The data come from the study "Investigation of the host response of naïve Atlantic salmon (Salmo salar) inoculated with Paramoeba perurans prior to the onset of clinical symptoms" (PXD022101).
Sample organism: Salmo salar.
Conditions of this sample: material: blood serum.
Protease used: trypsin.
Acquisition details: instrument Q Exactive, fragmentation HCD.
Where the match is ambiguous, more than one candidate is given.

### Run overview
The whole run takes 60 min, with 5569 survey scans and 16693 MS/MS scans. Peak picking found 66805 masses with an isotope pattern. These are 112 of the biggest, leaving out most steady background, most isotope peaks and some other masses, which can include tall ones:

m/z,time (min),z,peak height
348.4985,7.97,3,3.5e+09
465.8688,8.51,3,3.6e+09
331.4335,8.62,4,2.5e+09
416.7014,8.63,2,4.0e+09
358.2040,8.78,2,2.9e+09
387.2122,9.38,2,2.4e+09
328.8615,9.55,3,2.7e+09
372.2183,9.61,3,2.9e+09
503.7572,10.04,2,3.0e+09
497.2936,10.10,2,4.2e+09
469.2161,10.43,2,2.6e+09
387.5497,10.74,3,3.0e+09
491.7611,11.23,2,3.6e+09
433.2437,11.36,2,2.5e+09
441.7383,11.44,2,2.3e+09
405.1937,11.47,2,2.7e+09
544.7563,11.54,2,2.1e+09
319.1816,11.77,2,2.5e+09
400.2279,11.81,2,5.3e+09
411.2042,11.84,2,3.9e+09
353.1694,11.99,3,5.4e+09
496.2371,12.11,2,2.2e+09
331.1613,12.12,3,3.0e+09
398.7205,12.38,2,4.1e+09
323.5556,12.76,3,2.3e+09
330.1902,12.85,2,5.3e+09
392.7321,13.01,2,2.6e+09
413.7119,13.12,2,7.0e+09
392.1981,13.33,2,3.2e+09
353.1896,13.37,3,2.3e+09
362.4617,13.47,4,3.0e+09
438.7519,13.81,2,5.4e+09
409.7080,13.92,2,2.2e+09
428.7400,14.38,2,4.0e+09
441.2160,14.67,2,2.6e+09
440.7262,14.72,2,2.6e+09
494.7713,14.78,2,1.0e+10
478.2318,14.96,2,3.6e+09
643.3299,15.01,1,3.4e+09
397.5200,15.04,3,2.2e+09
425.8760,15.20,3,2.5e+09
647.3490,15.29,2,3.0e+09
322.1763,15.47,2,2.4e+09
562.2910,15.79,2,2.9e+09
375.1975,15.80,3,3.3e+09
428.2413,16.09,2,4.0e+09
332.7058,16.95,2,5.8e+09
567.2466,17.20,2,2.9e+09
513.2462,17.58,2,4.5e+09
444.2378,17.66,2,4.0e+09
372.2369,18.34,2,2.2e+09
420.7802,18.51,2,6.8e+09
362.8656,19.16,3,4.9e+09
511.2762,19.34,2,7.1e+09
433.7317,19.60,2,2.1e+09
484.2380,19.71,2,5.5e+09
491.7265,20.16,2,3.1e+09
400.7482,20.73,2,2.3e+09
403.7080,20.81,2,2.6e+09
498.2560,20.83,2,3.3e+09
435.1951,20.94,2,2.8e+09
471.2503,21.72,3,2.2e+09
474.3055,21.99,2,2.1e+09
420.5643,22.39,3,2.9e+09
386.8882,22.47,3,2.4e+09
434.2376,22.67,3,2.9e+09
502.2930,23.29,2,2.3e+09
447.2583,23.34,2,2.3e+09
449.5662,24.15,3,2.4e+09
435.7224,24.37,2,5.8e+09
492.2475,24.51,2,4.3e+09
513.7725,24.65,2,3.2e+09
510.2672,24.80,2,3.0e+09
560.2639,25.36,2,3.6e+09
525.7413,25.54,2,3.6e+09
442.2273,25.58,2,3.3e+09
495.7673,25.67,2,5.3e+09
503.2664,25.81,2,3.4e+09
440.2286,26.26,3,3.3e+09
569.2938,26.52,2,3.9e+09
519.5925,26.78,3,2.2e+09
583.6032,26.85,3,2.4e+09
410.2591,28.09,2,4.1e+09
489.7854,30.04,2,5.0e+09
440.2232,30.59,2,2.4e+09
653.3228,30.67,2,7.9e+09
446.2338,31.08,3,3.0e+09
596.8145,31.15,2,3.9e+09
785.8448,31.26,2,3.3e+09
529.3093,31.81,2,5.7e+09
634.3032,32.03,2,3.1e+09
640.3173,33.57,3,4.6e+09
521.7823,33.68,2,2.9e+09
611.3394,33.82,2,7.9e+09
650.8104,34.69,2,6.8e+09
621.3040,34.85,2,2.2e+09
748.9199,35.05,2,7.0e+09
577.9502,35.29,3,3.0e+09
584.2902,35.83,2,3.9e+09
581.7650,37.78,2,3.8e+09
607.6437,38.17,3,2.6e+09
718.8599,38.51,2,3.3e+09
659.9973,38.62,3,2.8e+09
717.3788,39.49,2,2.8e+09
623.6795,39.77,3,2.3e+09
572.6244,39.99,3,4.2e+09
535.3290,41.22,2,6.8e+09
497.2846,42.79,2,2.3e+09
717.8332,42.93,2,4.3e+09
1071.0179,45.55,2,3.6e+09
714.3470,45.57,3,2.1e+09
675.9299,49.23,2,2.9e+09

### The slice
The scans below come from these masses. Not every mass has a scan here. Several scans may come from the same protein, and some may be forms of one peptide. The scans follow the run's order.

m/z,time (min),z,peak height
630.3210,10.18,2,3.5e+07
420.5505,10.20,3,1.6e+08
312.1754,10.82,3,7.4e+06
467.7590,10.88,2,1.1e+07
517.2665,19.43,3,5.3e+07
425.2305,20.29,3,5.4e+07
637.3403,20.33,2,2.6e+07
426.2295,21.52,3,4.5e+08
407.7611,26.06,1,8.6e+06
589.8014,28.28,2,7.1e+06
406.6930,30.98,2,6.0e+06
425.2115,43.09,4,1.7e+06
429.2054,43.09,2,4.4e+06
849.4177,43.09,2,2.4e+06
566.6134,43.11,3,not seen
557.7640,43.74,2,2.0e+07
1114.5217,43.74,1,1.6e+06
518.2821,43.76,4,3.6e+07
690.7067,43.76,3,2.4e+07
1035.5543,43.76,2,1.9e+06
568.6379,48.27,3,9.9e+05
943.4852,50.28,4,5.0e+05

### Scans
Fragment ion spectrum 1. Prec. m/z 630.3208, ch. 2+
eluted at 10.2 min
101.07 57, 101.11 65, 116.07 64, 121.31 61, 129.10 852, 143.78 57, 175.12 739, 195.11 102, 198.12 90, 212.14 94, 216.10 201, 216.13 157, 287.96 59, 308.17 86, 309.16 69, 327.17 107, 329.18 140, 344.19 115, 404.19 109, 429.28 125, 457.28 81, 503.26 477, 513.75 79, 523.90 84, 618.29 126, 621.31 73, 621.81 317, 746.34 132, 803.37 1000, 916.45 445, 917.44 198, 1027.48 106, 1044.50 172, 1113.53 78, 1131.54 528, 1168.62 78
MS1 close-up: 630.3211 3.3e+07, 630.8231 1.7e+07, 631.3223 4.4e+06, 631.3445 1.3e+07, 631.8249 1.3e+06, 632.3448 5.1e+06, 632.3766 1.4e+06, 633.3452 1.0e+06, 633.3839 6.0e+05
Candidates, best first: {"KSQLGQDVNDR": "high, 99%"}
Identified fragments:
101.07 57 Q immonium, 101.11 65 a1, 116.07 64 unassigned, 121.31 61 unassigned, 129.10 852 unassigned, 143.78 57 unassigned, 175.12 739 y1, 195.11 102 unassigned, 198.12 90 b2-H2O, 212.14 94 unassigned, 216.10 201 int(SQ), 216.13 157 b2, 287.96 59 unassigned, 308.17 86 unassigned, 309.16 69 unassigned, 327.17 107 b3-NH3, 329.18 140 int(SQL), 344.19 115 b3, 404.19 109 y3, 429.28 125 a4, 457.28 81 b4, 503.26 477 y4, 513.75 79 y9-H2O++, 523.90 84 unassigned, 618.29 126 y5, 621.31 73 precursor-H2O++, 621.81 317 precursor-NH3++, 746.34 132 y6, 803.37 1000 y7, 916.45 445 y8, 917.44 198 unassigned, 1027.48 106 y9-NH3, 1044.50 172 y9, 1113.53 78 y10-H2O, 1131.54 528 y10, 1168.62 78 unassigned

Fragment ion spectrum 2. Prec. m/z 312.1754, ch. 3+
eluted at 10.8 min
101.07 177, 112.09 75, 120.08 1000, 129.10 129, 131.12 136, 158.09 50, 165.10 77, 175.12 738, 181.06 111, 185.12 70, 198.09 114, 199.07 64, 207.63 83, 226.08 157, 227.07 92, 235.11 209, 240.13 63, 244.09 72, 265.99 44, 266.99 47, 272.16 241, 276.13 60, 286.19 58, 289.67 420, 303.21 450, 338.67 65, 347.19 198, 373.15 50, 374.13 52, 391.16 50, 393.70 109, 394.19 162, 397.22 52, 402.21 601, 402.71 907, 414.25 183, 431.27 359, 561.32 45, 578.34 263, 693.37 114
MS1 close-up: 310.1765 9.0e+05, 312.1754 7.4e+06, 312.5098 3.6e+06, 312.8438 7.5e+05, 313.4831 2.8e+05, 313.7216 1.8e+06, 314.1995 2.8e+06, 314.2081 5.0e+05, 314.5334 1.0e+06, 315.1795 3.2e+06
Candidates, best first: {"LQDFQKR": "high, 99%"}
Identified fragments:
101.07 177 Q immonium, 112.09 75 R-NH3 immonium, 120.08 1000 F immonium, 129.10 129 unassigned, 131.12 136 unassigned, 158.09 50 y1-NH3, 165.10 77 unassigned, 175.12 738 y1, 181.06 111 unassigned, 185.12 70 unassigned, 198.09 114 unassigned, 199.07 64 unassigned, 207.63 83 y3-NH3++, 226.08 157 unassigned, 227.07 92 unassigned, 235.11 209 unassigned, 240.13 63 unassigned, 244.09 72 int(QD), 265.99 44 unassigned, 266.99 47 unassigned, 272.16 241 unassigned, 276.13 60 int(FQ), 286.19 58 y2-NH3, 289.67 420 y4++, 303.21 450 y2, 338.67 65 y5-NH3++, 347.19 198 y5++, 373.15 50 unassigned, 374.13 52 unassigned, 391.16 50 int(QDF), 393.70 109 unassigned, 394.19 162 unassigned, 397.22 52 unassigned, 402.21 601 y6-H2O++, 402.71 907 y6-NH3++, 414.25 183 y3-NH3, 431.27 359 y3, 561.32 45 y4-NH3, 578.34 263 y4, 693.37 114 y5

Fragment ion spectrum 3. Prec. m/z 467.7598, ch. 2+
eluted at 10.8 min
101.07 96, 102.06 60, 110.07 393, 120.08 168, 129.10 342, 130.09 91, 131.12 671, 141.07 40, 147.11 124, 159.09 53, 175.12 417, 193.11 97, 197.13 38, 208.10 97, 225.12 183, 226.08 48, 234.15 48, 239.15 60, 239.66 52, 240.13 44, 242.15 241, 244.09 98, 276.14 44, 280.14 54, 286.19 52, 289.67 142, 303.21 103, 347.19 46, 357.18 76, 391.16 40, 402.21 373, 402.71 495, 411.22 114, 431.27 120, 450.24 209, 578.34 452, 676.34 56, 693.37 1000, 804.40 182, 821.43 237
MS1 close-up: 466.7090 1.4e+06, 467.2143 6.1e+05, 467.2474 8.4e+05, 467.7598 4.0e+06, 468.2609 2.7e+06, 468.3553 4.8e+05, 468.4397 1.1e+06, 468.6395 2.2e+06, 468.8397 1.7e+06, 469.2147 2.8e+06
Same neutral mass as scan 2, at another charge and at about the same time. Recurring here: scan 2's y1, y2, y3, y4, y4++, y5 and y5++.
Candidates, best first: {"LQDFQKR": "high, 99%"}
Identified fragments:
101.07 96 Q immonium, 102.06 60 unassigned, 110.07 393 unassigned, 120.08 168 F immonium, 129.10 342 unassigned, 130.09 91 unassigned, 131.12 671 unassigned, 141.07 40 unassigned, 147.11 124 unassigned, 159.09 53 unassigned, 175.12 417 y1, 193.11 97 unassigned, 197.13 38 unassigned, 208.10 97 unassigned, 225.12 183 b2-NH3, 226.08 48 unassigned, 234.15 48 unassigned, 239.15 60 unassigned, 239.66 52 unassigned, 240.13 44 unassigned, 242.15 241 b2, 244.09 98 int(QD), 276.14 44 int(FQ), 280.14 54 unassigned, 286.19 52 y2-NH3, 289.67 142 y4++, 303.21 103 y2, 347.19 46 y5++, 357.18 76 b3, 391.16 40 int(QDF), 402.21 373 y6-H2O++, 402.71 495 y6-NH3++, 411.22 114 y6++, 431.27 120 y3, 450.24 209 unassigned, 578.34 452 y4, 676.34 56 y5-NH3, 693.37 1000 y5, 804.40 182 y6-NH3, 821.43 237 y6

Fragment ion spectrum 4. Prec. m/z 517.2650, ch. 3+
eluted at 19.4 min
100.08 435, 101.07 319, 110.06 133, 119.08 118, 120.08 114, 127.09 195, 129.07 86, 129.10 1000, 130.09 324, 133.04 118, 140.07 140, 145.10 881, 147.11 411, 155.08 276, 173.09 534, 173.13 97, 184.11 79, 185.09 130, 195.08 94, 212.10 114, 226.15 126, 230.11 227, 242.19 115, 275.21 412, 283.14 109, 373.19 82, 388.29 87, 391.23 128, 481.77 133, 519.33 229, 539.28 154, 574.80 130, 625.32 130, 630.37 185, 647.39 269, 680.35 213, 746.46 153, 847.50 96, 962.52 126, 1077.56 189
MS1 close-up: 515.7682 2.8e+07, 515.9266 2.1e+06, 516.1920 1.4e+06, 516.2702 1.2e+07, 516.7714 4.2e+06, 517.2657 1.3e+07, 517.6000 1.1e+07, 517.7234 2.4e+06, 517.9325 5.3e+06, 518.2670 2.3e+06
Candidates, best first: {"ATQTADDTVQMIKK": "fairly high, 90%"}
Identified fragments:
100.08 435 unassigned, 101.07 319 Q immonium, 110.06 133 unassigned, 119.08 118 unassigned, 120.08 114 unassigned, 127.09 195 unassigned, 129.07 86 unassigned, 129.10 1000 y1-H2O, 130.09 324 y1-NH3, 133.04 118 unassigned, 140.07 140 unassigned, 145.10 881 a2, 147.11 411 y1, 155.08 276 b2-H2O, 173.09 534 b2, 173.13 97 unassigned, 184.11 79 unassigned, 185.09 130 unassigned, 195.08 94 unassigned, 212.10 114 int(TQ-H2O), 226.15 126 unassigned, 230.11 227 int(TQ), 242.19 115 int(IK), 275.21 412 y2, 283.14 109 b3-H2O, 373.19 82 int(QMI), 388.29 87 y3, 391.23 128 unassigned, 481.77 133 y8++, 519.33 229 y4, 539.28 154 y9++, 574.80 130 y10++, 625.32 130 y11++, 630.37 185 y5-NH3, 647.39 269 y5, 680.35 213 y12-H2O++, 746.46 153 y6, 847.50 96 y7, 962.52 126 y8, 1077.56 189 y9

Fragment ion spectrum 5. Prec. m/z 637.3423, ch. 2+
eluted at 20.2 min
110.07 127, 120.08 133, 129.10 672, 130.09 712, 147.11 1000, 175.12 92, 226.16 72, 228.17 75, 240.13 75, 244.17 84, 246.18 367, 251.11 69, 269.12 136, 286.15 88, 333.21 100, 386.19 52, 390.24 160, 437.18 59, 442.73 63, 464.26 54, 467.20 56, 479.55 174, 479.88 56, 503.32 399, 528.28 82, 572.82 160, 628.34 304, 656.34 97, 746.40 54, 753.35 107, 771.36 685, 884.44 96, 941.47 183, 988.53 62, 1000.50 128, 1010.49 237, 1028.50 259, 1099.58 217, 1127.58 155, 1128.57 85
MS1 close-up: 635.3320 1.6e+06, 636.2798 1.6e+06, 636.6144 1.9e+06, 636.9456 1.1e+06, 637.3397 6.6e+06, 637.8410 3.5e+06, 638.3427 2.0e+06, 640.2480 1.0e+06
Candidates, best first: {"ERLEQDLGSVK": "high, 99%"}
Identified fragments:
110.07 127 unassigned, 120.08 133 unassigned, 129.10 672 y1-H2O, 130.09 712 y1-NH3, 147.11 1000 y1, 175.12 92 unassigned, 226.16 72 unassigned, 228.17 75 y2-H2O, 240.13 75 unassigned, 244.17 84 unassigned, 246.18 367 y2, 251.11 69 unassigned, 269.12 136 b2-NH3, 286.15 88 b2, 333.21 100 y3, 386.19 52 b6++, 390.24 160 y4, 437.18 59 unassigned, 442.73 63 b7++, 464.26 54 unassigned, 467.20 56 unassigned, 479.55 174 unassigned, 479.88 56 unassigned, 503.32 399 y5, 528.28 82 b4, 572.82 160 y10++, 628.34 304 precursor-H2O++, 656.34 97 b5, 746.40 54 y7, 753.35 107 b6-H2O, 771.36 685 b6, 884.44 96 b7, 941.47 183 b8, 988.53 62 y9, 1000.50 128 a9, 1010.49 237 b9-H2O, 1028.50 259 b9, 1099.58 217 a10, 1127.58 155 b10, 1128.57 85 unassigned

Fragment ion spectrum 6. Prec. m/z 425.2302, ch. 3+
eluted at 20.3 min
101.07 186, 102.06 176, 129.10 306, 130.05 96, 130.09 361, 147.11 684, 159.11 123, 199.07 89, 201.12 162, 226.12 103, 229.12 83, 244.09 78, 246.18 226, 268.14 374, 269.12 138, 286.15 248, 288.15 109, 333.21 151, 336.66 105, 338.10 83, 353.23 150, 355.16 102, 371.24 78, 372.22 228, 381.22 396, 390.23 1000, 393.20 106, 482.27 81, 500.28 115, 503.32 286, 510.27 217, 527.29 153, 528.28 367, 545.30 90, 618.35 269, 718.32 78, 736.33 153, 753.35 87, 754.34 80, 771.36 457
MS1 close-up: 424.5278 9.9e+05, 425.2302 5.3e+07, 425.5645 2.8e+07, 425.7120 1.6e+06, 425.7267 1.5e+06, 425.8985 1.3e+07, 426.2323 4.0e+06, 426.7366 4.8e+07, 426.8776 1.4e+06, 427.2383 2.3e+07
The same neutral mass as scan 5, at another charge and at about the same time. Shared peaks include that scan's b2, b4, b6, y1, y2, y3, y4 and y5.
Candidates, best first: {"ERLEQDLGSVK": "high, 99%"}
Identified fragments:
101.07 186 Q immonium, 102.06 176 a1, 129.10 306 y1-H2O, 130.05 96 unassigned, 130.09 361 y1-NH3, 147.11 684 y1, 159.11 123 unassigned, 199.07 89 unassigned, 201.12 162 int(DL-CO), 226.12 103 unassigned, 229.12 83 int(DL), 244.09 78 int(QD), 246.18 226 y2, 268.14 374 b2-H2O, 269.12 138 b2-NH3, 286.15 248 b2, 288.15 109 unassigned, 333.21 151 y3, 336.66 105 unassigned, 338.10 83 unassigned, 353.23 150 unassigned, 355.16 102 unassigned, 371.24 78 a3, 372.22 228 y4-H2O, 381.22 396 b3-H2O, 390.23 1000 y4, 393.20 106 unassigned, 482.27 81 unassigned, 500.28 115 a4, 503.32 286 y5, 510.27 217 b4-H2O, 527.29 153 int(RLEQ), 528.28 367 b4, 545.30 90 unassigned, 618.35 269 y6, 718.32 78 unassigned, 736.33 153 unassigned, 753.35 87 b6-H2O, 754.34 80 b6-NH3, 771.36 457 b6

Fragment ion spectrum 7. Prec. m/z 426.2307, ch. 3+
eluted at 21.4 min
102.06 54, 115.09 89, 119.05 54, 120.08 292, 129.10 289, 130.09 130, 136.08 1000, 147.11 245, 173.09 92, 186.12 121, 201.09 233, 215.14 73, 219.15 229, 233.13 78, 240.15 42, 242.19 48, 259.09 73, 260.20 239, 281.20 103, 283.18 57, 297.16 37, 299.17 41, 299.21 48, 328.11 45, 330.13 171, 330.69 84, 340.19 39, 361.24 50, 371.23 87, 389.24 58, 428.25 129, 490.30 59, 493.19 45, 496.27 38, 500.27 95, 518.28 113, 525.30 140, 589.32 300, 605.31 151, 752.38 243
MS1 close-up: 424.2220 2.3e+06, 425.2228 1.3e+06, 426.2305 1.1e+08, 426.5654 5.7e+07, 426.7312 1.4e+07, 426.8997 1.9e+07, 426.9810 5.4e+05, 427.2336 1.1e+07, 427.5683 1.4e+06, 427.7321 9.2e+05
Candidates, best first: {"GKLEPYAEEIK": "high, 99%"}
Identified fragments:
102.06 54 E immonium, 115.09 89 unassigned, 119.05 54 unassigned, 120.08 292 unassigned, 129.10 289 y1-H2O, 130.09 130 y1-NH3, 136.08 1000 Y immonium, 147.11 245 y1, 173.09 92 int(AE-CO), 186.12 121 b2, 201.09 233 int(AE), 215.14 73 unassigned, 219.15 229 unassigned, 233.13 78 unassigned, 240.15 42 unassigned, 242.19 48 y2-H2O, 259.09 73 int(EE), 260.20 239 y2, 281.20 103 b3-H2O, 283.18 57 unassigned, 297.16 37 unassigned, 299.17 41 unassigned, 299.21 48 b3, 328.11 45 unassigned, 330.13 171 int(AEE), 330.69 84 unassigned, 340.19 39 int(LEP), 361.24 50 unassigned, 371.23 87 y3-H2O, 389.24 58 y3, 428.25 129 b4, 490.30 59 unassigned, 493.19 45 int(YAEE), 496.27 38 unassigned, 500.27 95 y4-H2O, 518.28 113 y4, 525.30 140 b5, 589.32 300 y5, 605.31 151 unassigned, 752.38 243 y6

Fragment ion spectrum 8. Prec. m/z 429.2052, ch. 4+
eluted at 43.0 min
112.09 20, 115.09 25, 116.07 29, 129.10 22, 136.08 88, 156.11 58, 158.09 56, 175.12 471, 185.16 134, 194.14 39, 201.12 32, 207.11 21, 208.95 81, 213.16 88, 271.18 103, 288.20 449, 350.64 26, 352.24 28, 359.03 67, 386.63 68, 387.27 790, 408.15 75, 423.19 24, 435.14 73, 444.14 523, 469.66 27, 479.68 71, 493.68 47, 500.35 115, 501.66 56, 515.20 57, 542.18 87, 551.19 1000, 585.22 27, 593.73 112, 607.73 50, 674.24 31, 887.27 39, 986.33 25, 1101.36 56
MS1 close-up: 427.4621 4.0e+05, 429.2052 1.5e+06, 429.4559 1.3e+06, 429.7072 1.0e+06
Candidates, best first: {"YASAPEDDVDILVIR plus a calcium ion in place of two protons (+37.947 Da), site not determined": "fairly high, 90%"}
Identified fragments:
112.09 20 R-NH3 immonium, 115.09 25 unassigned, 116.07 29 unassigned, 129.10 22 unassigned, 136.08 88 Y immonium, 156.11 58 unassigned, 158.09 56 y1-NH3, 175.12 471 y1, 185.16 134 int(LV-CO), 194.14 39 y3++, 201.12 32 unassigned, 207.11 21 a2, 208.95 81 unassigned, 213.16 88 int(LV), 271.18 103 y2-NH3, 288.20 449 y2, 350.64 26 unassigned, 352.24 28 unassigned, 359.03 67 unassigned, 386.63 68 unassigned, 387.27 790 y3, 408.15 75 unassigned, 423.19 24 unassigned, 435.14 73 unassigned, 444.14 523 unassigned, 469.66 27 unassigned, 479.68 71 unassigned, 493.68 47 unassigned, 500.35 115 y4, 501.66 56 unassigned, 515.20 57 unassigned, 542.18 87 unassigned, 551.19 1000 unassigned, 585.22 27 unassigned, 593.73 112 unassigned, 607.73 50 unassigned, 674.24 31 unassigned, 887.27 39 b8, 986.33 25 b9, 1101.36 56 b10

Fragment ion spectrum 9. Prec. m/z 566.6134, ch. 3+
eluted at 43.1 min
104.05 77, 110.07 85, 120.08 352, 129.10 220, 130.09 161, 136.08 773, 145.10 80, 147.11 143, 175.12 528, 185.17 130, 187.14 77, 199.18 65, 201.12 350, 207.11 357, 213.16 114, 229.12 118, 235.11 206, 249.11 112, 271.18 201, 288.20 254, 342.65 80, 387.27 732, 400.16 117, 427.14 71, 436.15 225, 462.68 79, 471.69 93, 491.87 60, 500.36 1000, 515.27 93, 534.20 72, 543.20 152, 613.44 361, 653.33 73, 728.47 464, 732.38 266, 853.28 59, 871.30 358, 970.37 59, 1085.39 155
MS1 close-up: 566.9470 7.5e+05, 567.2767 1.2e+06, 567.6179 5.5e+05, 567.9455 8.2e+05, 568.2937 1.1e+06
Relative to scan 8, this peptide measures about 15.97 Da lighter. The peaks in common include scan 8's y1, y2, y3 and y4.
Candidates, best first: {"YASAPEDDVDILVIR, carrying a sodium ion in place of a proton (+21.982 Da) at an undetermined site": "fairly high, 90%"}
Identified fragments:
104.05 77 unassigned, 110.07 85 unassigned, 120.08 352 unassigned, 129.10 220 unassigned, 130.09 161 unassigned, 136.08 773 Y immonium, 145.10 80 unassigned, 147.11 143 unassigned, 175.12 528 y1, 185.17 130 int(LV-CO), 187.14 77 unassigned, 199.18 65 unassigned, 201.12 350 int(DI-CO), 207.11 357 a2, 213.16 114 int(LV), 229.12 118 int(DI), 235.11 206 b2, 249.11 112 unassigned, 271.18 201 y2-NH3, 288.20 254 y2, 342.65 80 unassigned, 387.27 732 y3, 400.16 117 unassigned, 427.14 71 unassigned, 436.15 225 unassigned, 462.68 79 unassigned, 471.69 93 unassigned, 491.87 60 unassigned, 500.36 1000 y4, 515.27 93 unassigned, 534.20 72 unassigned, 543.20 152 unassigned, 613.44 361 y5, 653.33 73 y11++, 728.47 464 y6, 732.38 266 y13++, 853.28 59 unassigned, 871.30 358 unassigned, 970.37 59 unassigned, 1085.39 155 unassigned

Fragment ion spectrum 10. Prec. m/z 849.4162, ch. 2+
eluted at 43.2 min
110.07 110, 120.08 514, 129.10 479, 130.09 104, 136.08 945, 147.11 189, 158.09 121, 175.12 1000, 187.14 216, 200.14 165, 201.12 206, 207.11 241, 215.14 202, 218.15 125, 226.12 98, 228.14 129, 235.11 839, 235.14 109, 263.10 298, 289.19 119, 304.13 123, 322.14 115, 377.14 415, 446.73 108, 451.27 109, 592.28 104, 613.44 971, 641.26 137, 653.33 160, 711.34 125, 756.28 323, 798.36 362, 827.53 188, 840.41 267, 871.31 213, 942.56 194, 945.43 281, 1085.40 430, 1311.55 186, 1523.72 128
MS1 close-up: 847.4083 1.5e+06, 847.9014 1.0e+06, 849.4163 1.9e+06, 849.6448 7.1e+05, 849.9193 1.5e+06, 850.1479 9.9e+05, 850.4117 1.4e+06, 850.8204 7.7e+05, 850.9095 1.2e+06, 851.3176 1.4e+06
The same neutral mass as scan 9, in a different charge state and at about the same time. The peaks in common include that scan's b2, y1, y5 and y11++.
Candidates, best first: {"YASAPEDDVDILVIR with a sodium ion in place of a proton (+21.982 Da); the site is not settled": "fairly high, 90%"}
Identified fragments:
110.07 110 unassigned, 120.08 514 unassigned, 129.10 479 unassigned, 130.09 104 unassigned, 136.08 945 Y immonium, 147.11 189 unassigned, 158.09 121 y1-NH3, 175.12 1000 y1, 187.14 216 unassigned, 200.14 165 unassigned, 201.12 206 unassigned, 207.11 241 a2, 215.14 202 unassigned, 218.15 125 unassigned, 226.12 98 unassigned, 228.14 129 unassigned, 235.11 839 b2, 235.14 109 unassigned, 263.10 298 unassigned, 289.19 119 unassigned, 304.13 123 b3-H2O, 322.14 115 b3, 377.14 415 unassigned, 446.73 108 unassigned, 451.27 109 unassigned, 592.28 104 unassigned, 613.44 971 y5, 641.26 137 b6, 653.33 160 y11++, 711.34 125 unassigned, 756.28 323 b7, 798.36 362 unassigned, 827.53 188 y7, 840.41 267 precursor-H2O++, 871.31 213 b8, 942.56 194 y8, 945.43 281 unassigned, 1085.40 430 b10, 1311.55 186 unassigned, 1523.72 128 b14

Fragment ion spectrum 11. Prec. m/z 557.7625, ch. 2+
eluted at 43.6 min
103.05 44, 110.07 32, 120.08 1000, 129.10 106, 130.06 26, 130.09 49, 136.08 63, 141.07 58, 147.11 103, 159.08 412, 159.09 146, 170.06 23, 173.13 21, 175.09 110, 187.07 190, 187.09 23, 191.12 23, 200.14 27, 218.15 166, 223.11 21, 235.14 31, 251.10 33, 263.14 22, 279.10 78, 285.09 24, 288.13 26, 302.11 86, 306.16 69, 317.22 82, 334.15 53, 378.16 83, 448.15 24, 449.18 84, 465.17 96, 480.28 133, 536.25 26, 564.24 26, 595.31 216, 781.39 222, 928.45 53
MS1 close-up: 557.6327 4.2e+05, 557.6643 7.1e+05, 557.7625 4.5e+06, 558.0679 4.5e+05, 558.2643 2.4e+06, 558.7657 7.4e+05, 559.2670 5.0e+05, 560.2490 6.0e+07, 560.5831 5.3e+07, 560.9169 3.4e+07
Candidates, best first: {"DAFWDYVAK": "high, 99%"}
Identified fragments:
103.05 44 unassigned, 110.07 32 unassigned, 120.08 1000 F immonium, 129.10 106 y1-H2O, 130.06 26 unassigned, 130.09 49 y1-NH3, 136.08 63 Y immonium, 141.07 58 unassigned, 147.11 103 y1, 159.08 412 a2, 159.09 146 W immonium, 170.06 23 unassigned, 173.13 21 unassigned, 175.09 110 unassigned, 187.07 190 b2, 187.09 23 unassigned, 191.12 23 unassigned, 200.14 27 y2-H2O, 218.15 166 y2, 223.11 21 unassigned, 235.14 31 int(YV-CO), 251.10 33 int(DY-CO), 263.14 22 int(YV), 279.10 78 int(DY), 285.09 24 unassigned, 288.13 26 unassigned, 302.11 86 int(WD), 306.16 69 int(FW-CO), 317.22 82 y3, 334.15 53 int(FW), 378.16 83 int(DYV), 448.15 24 unassigned, 449.18 84 int(FWD), 465.17 96 int(WDY), 480.28 133 y4, 536.25 26 unassigned, 564.24 26 int(WDYV), 595.31 216 y5, 781.39 222 y6, 928.45 53 y7

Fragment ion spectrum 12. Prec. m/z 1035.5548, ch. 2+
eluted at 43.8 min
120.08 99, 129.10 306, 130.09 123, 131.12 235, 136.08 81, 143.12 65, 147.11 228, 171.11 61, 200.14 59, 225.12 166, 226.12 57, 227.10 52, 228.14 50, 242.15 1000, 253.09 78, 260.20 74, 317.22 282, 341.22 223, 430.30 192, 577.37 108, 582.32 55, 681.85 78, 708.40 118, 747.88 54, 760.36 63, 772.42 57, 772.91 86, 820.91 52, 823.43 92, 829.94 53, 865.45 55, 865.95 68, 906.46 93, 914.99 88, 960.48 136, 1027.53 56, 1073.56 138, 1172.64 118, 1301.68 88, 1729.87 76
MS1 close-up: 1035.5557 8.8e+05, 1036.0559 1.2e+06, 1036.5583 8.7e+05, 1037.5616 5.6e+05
Candidates, best first: {"LQVADNKEVLHDMFLGLK": "high, 99%"}
Identified fragments:
120.08 99 F immonium, 129.10 306 y1-H2O, 130.09 123 y1-NH3, 131.12 235 unassigned, 136.08 81 unassigned, 143.12 65 int(VA-CO), 147.11 228 y1, 171.11 61 int(VA), 200.14 59 int(QV-CO), 225.12 166 b2-NH3, 226.12 57 unassigned, 227.10 52 unassigned, 228.14 50 int(QV), 242.15 1000 b2, 253.09 78 int(HD), 260.20 74 y2, 317.22 282 y3, 341.22 223 b3, 430.30 192 y4, 577.37 108 y5, 582.32 55 unassigned, 681.85 78 b12++, 708.40 118 y6, 747.88 54 unassigned, 760.36 63 unassigned, 772.42 57 y13++, 772.91 86 unassigned, 820.91 52 b14++, 823.43 92 y7, 829.94 53 y14++, 865.45 55 y15++, 865.95 68 y15++ isotope, 906.46 93 y16-NH3++, 914.99 88 y16++, 960.48 136 y8, 1027.53 56 unassigned, 1073.56 138 y9, 1172.64 118 y10, 1301.68 88 y11, 1729.87 76 y15

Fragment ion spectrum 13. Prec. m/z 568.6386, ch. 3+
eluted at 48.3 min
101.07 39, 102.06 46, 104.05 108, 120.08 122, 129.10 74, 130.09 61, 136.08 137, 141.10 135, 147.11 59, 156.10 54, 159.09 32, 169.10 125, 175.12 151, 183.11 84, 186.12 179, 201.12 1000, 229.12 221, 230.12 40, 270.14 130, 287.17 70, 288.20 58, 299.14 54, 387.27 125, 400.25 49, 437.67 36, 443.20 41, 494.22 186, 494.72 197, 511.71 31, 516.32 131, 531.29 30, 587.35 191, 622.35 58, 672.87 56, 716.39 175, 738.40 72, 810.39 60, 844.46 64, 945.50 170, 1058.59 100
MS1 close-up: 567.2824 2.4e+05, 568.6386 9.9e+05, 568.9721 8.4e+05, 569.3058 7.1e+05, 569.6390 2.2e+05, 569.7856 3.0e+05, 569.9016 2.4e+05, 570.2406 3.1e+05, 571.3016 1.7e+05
Candidates, best first: {"DLMTK[Carbamidomethyl]ITQEAEVLR": "fairly high, 90%"}
Identified fragments:
101.07 39 Q immonium, 102.06 46 E immonium, 104.05 108 M immonium, 120.08 122 unassigned, 129.10 74 unassigned, 130.09 61 unassigned, 136.08 137 unassigned, 141.10 135 unassigned, 147.11 59 unassigned, 156.10 54 unassigned, 159.09 32 unassigned, 169.10 125 unassigned, 175.12 151 y1, 183.11 84 unassigned, 186.12 179 unassigned, 201.12 1000 a2, 229.12 221 b2, 230.12 40 int(TQ), 270.14 130 unassigned, 287.17 70 int(TK[Carbamidomethyl]), 288.20 58 y2, 299.14 54 unassigned, 387.27 125 y3, 400.25 49 int(TK[Carbamidomethyl]I), 437.67 36 unassigned, 443.20 41 unassigned, 494.22 186 unassigned, 494.72 197 unassigned, 511.71 31 unassigned, 516.32 131 y4, 531.29 30 int(LMTK[Carbamidomethyl]), 587.35 191 y5, 622.35 58 y10++, 672.87 56 y11++, 716.39 175 y6, 738.40 72 y12++, 810.39 60 unassigned, 844.46 64 y7, 945.50 170 y8, 1058.59 100 y9

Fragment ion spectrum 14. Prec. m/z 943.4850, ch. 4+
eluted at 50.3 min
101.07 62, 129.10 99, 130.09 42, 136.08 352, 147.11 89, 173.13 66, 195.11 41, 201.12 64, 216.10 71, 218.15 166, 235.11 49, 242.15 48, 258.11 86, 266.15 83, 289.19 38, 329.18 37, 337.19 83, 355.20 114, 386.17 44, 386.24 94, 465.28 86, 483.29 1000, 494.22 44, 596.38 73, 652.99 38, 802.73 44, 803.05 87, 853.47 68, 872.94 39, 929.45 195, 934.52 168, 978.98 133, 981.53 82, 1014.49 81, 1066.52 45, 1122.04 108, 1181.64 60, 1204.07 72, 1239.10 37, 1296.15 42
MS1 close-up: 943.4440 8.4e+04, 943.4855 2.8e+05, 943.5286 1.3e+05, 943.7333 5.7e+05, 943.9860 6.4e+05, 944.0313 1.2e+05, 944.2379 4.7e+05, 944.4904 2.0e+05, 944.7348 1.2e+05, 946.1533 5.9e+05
Candidates, best first: {"KSQLGQDVNDRITESADVASQYAISLQEQLPPAAK": "low, 45%", "KSQLGQDVNDRITESADVASQYAISIQEQLPPAAK": "low, 45%"}
Mass alone cannot separate the I and L versions.
Identified fragments under the best match:
101.07 62 Q immonium, 129.10 99 y1-H2O, 130.09 42 y1-NH3, 136.08 352 Y immonium, 147.11 89 y1, 173.13 66 unassigned, 195.11 41 int(PP), 201.12 64 y2-NH3, 216.10 71 int(SQ), 218.15 166 y2, 235.11 49 int(YA), 242.15 48 y5++, 258.11 86 int(QE), 266.15 83 int(PPA), 289.19 38 y3, 329.18 37 int(SQL), 337.19 83 int(PPAA), 355.20 114 unassigned, 386.17 44 int(QEQ), 386.24 94 y4, 465.28 86 unassigned, 483.29 1000 y5, 494.22 44 unassigned, 596.38 73 y6, 652.99 38 b18+++, 802.73 44 b22+++, 803.05 87 unassigned, 853.47 68 y8, 872.94 39 unassigned, 929.45 195 b17++, 934.52 168 unassigned, 978.98 133 b18++, 981.53 82 y9, 1014.49 81 b19++, 1066.52 45 unassigned, 1122.04 108 b21++, 1181.64 60 y11, 1204.07 72 unassigned, 1239.10 37 b23++, 1296.15 42 unassigned

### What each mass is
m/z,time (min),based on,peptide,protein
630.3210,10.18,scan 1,KSQLGQDVNDR,Apolipoprotein A-IV-like (A0A1S3RXT5)
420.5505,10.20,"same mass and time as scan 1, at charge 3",KSQLGQDVNDR,Apolipoprotein A-IV-like (A0A1S3RXT5)
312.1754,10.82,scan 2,LQDFQKR,a variant or close relative of Apolipoprotein A-IV-like (A0A1S3RXT5)
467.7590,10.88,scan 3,LQDFQKR,a variant or close relative of Apolipoprotein A-IV-like (A0A1S3RXT5)
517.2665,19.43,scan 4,ATQTADDTVQMIKK,a variant or close relative of Apolipoprotein A-IV-like (A0A1S3RXT5)
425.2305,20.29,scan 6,ERLEQDLGSVK,Apolipoprotein A-IV-like (A0A1S3RXT5)
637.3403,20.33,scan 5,ERLEQDLGSVK,Apolipoprotein A-IV-like (A0A1S3RXT5)
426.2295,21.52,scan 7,GKLEPYAEEIK,Apolipoprotein A-IV-like (A0A1S3RXT5)
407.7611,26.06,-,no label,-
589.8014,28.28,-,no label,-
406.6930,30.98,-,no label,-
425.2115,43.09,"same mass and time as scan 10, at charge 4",YASAPEDDVDILVIR with a sodium ion in place of a proton (+21.982 Da); the site is not settled,apobb.1
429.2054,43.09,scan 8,YASAPEDDVDILVIR + a calcium ion in place of two protons (+37.947 Da) (site open),apobb.1
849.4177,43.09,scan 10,"YASAPEDDVDILVIR plus a sodium ion in place of a proton (+21.982 Da), site not determined",apobb.1
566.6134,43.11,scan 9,"YASAPEDDVDILVIR, carrying a sodium ion in place of a proton (+21.982 Da) at an undetermined site",apobb.1
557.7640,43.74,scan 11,DAFWDYVAK,a variant or close relative of Apolipoprotein A-IV-like (A0A1S3RXT5)
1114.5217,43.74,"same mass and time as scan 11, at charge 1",DAFWDYVAK,a variant or close relative of Apolipoprotein A-IV-like (A0A1S3RXT5)
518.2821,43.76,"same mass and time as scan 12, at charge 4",LQVADNKEVLHDMFLGLK,apobb.1
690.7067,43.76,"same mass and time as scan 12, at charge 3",LQVADNKEVLHDMFLGLK,apobb.1
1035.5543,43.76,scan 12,LQVADNKEVLHDMFLGLK,apobb.1
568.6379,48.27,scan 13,DLMTK[Carbamidomethyl]ITQEAEVLR,Apolipoprotein A-IV-like (A0A1S3RXT5)
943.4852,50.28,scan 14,KSQLGQDVNDRITESADVASQYAISLQEQLPPAAK (I or L uncertain),Apolipoprotein A-IV-like (A0A1S3RXT5)

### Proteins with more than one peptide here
- Scans 1, 2, 3, 4, 5, 6, 7, 11, 13 and 14: 8 peptides of Apolipoprotein A-IV-like (LOC106605691, A0A1S3RXT5) or of its close relatives.
- Scans 8, 9, 10 and 12: 2 peptides of Apolipoprotein B-100 isoform X1 (apobb.1, A0A1S3M8X5). These scans cover residues 3479-3493 and 3504-3521 of its 3630 residues.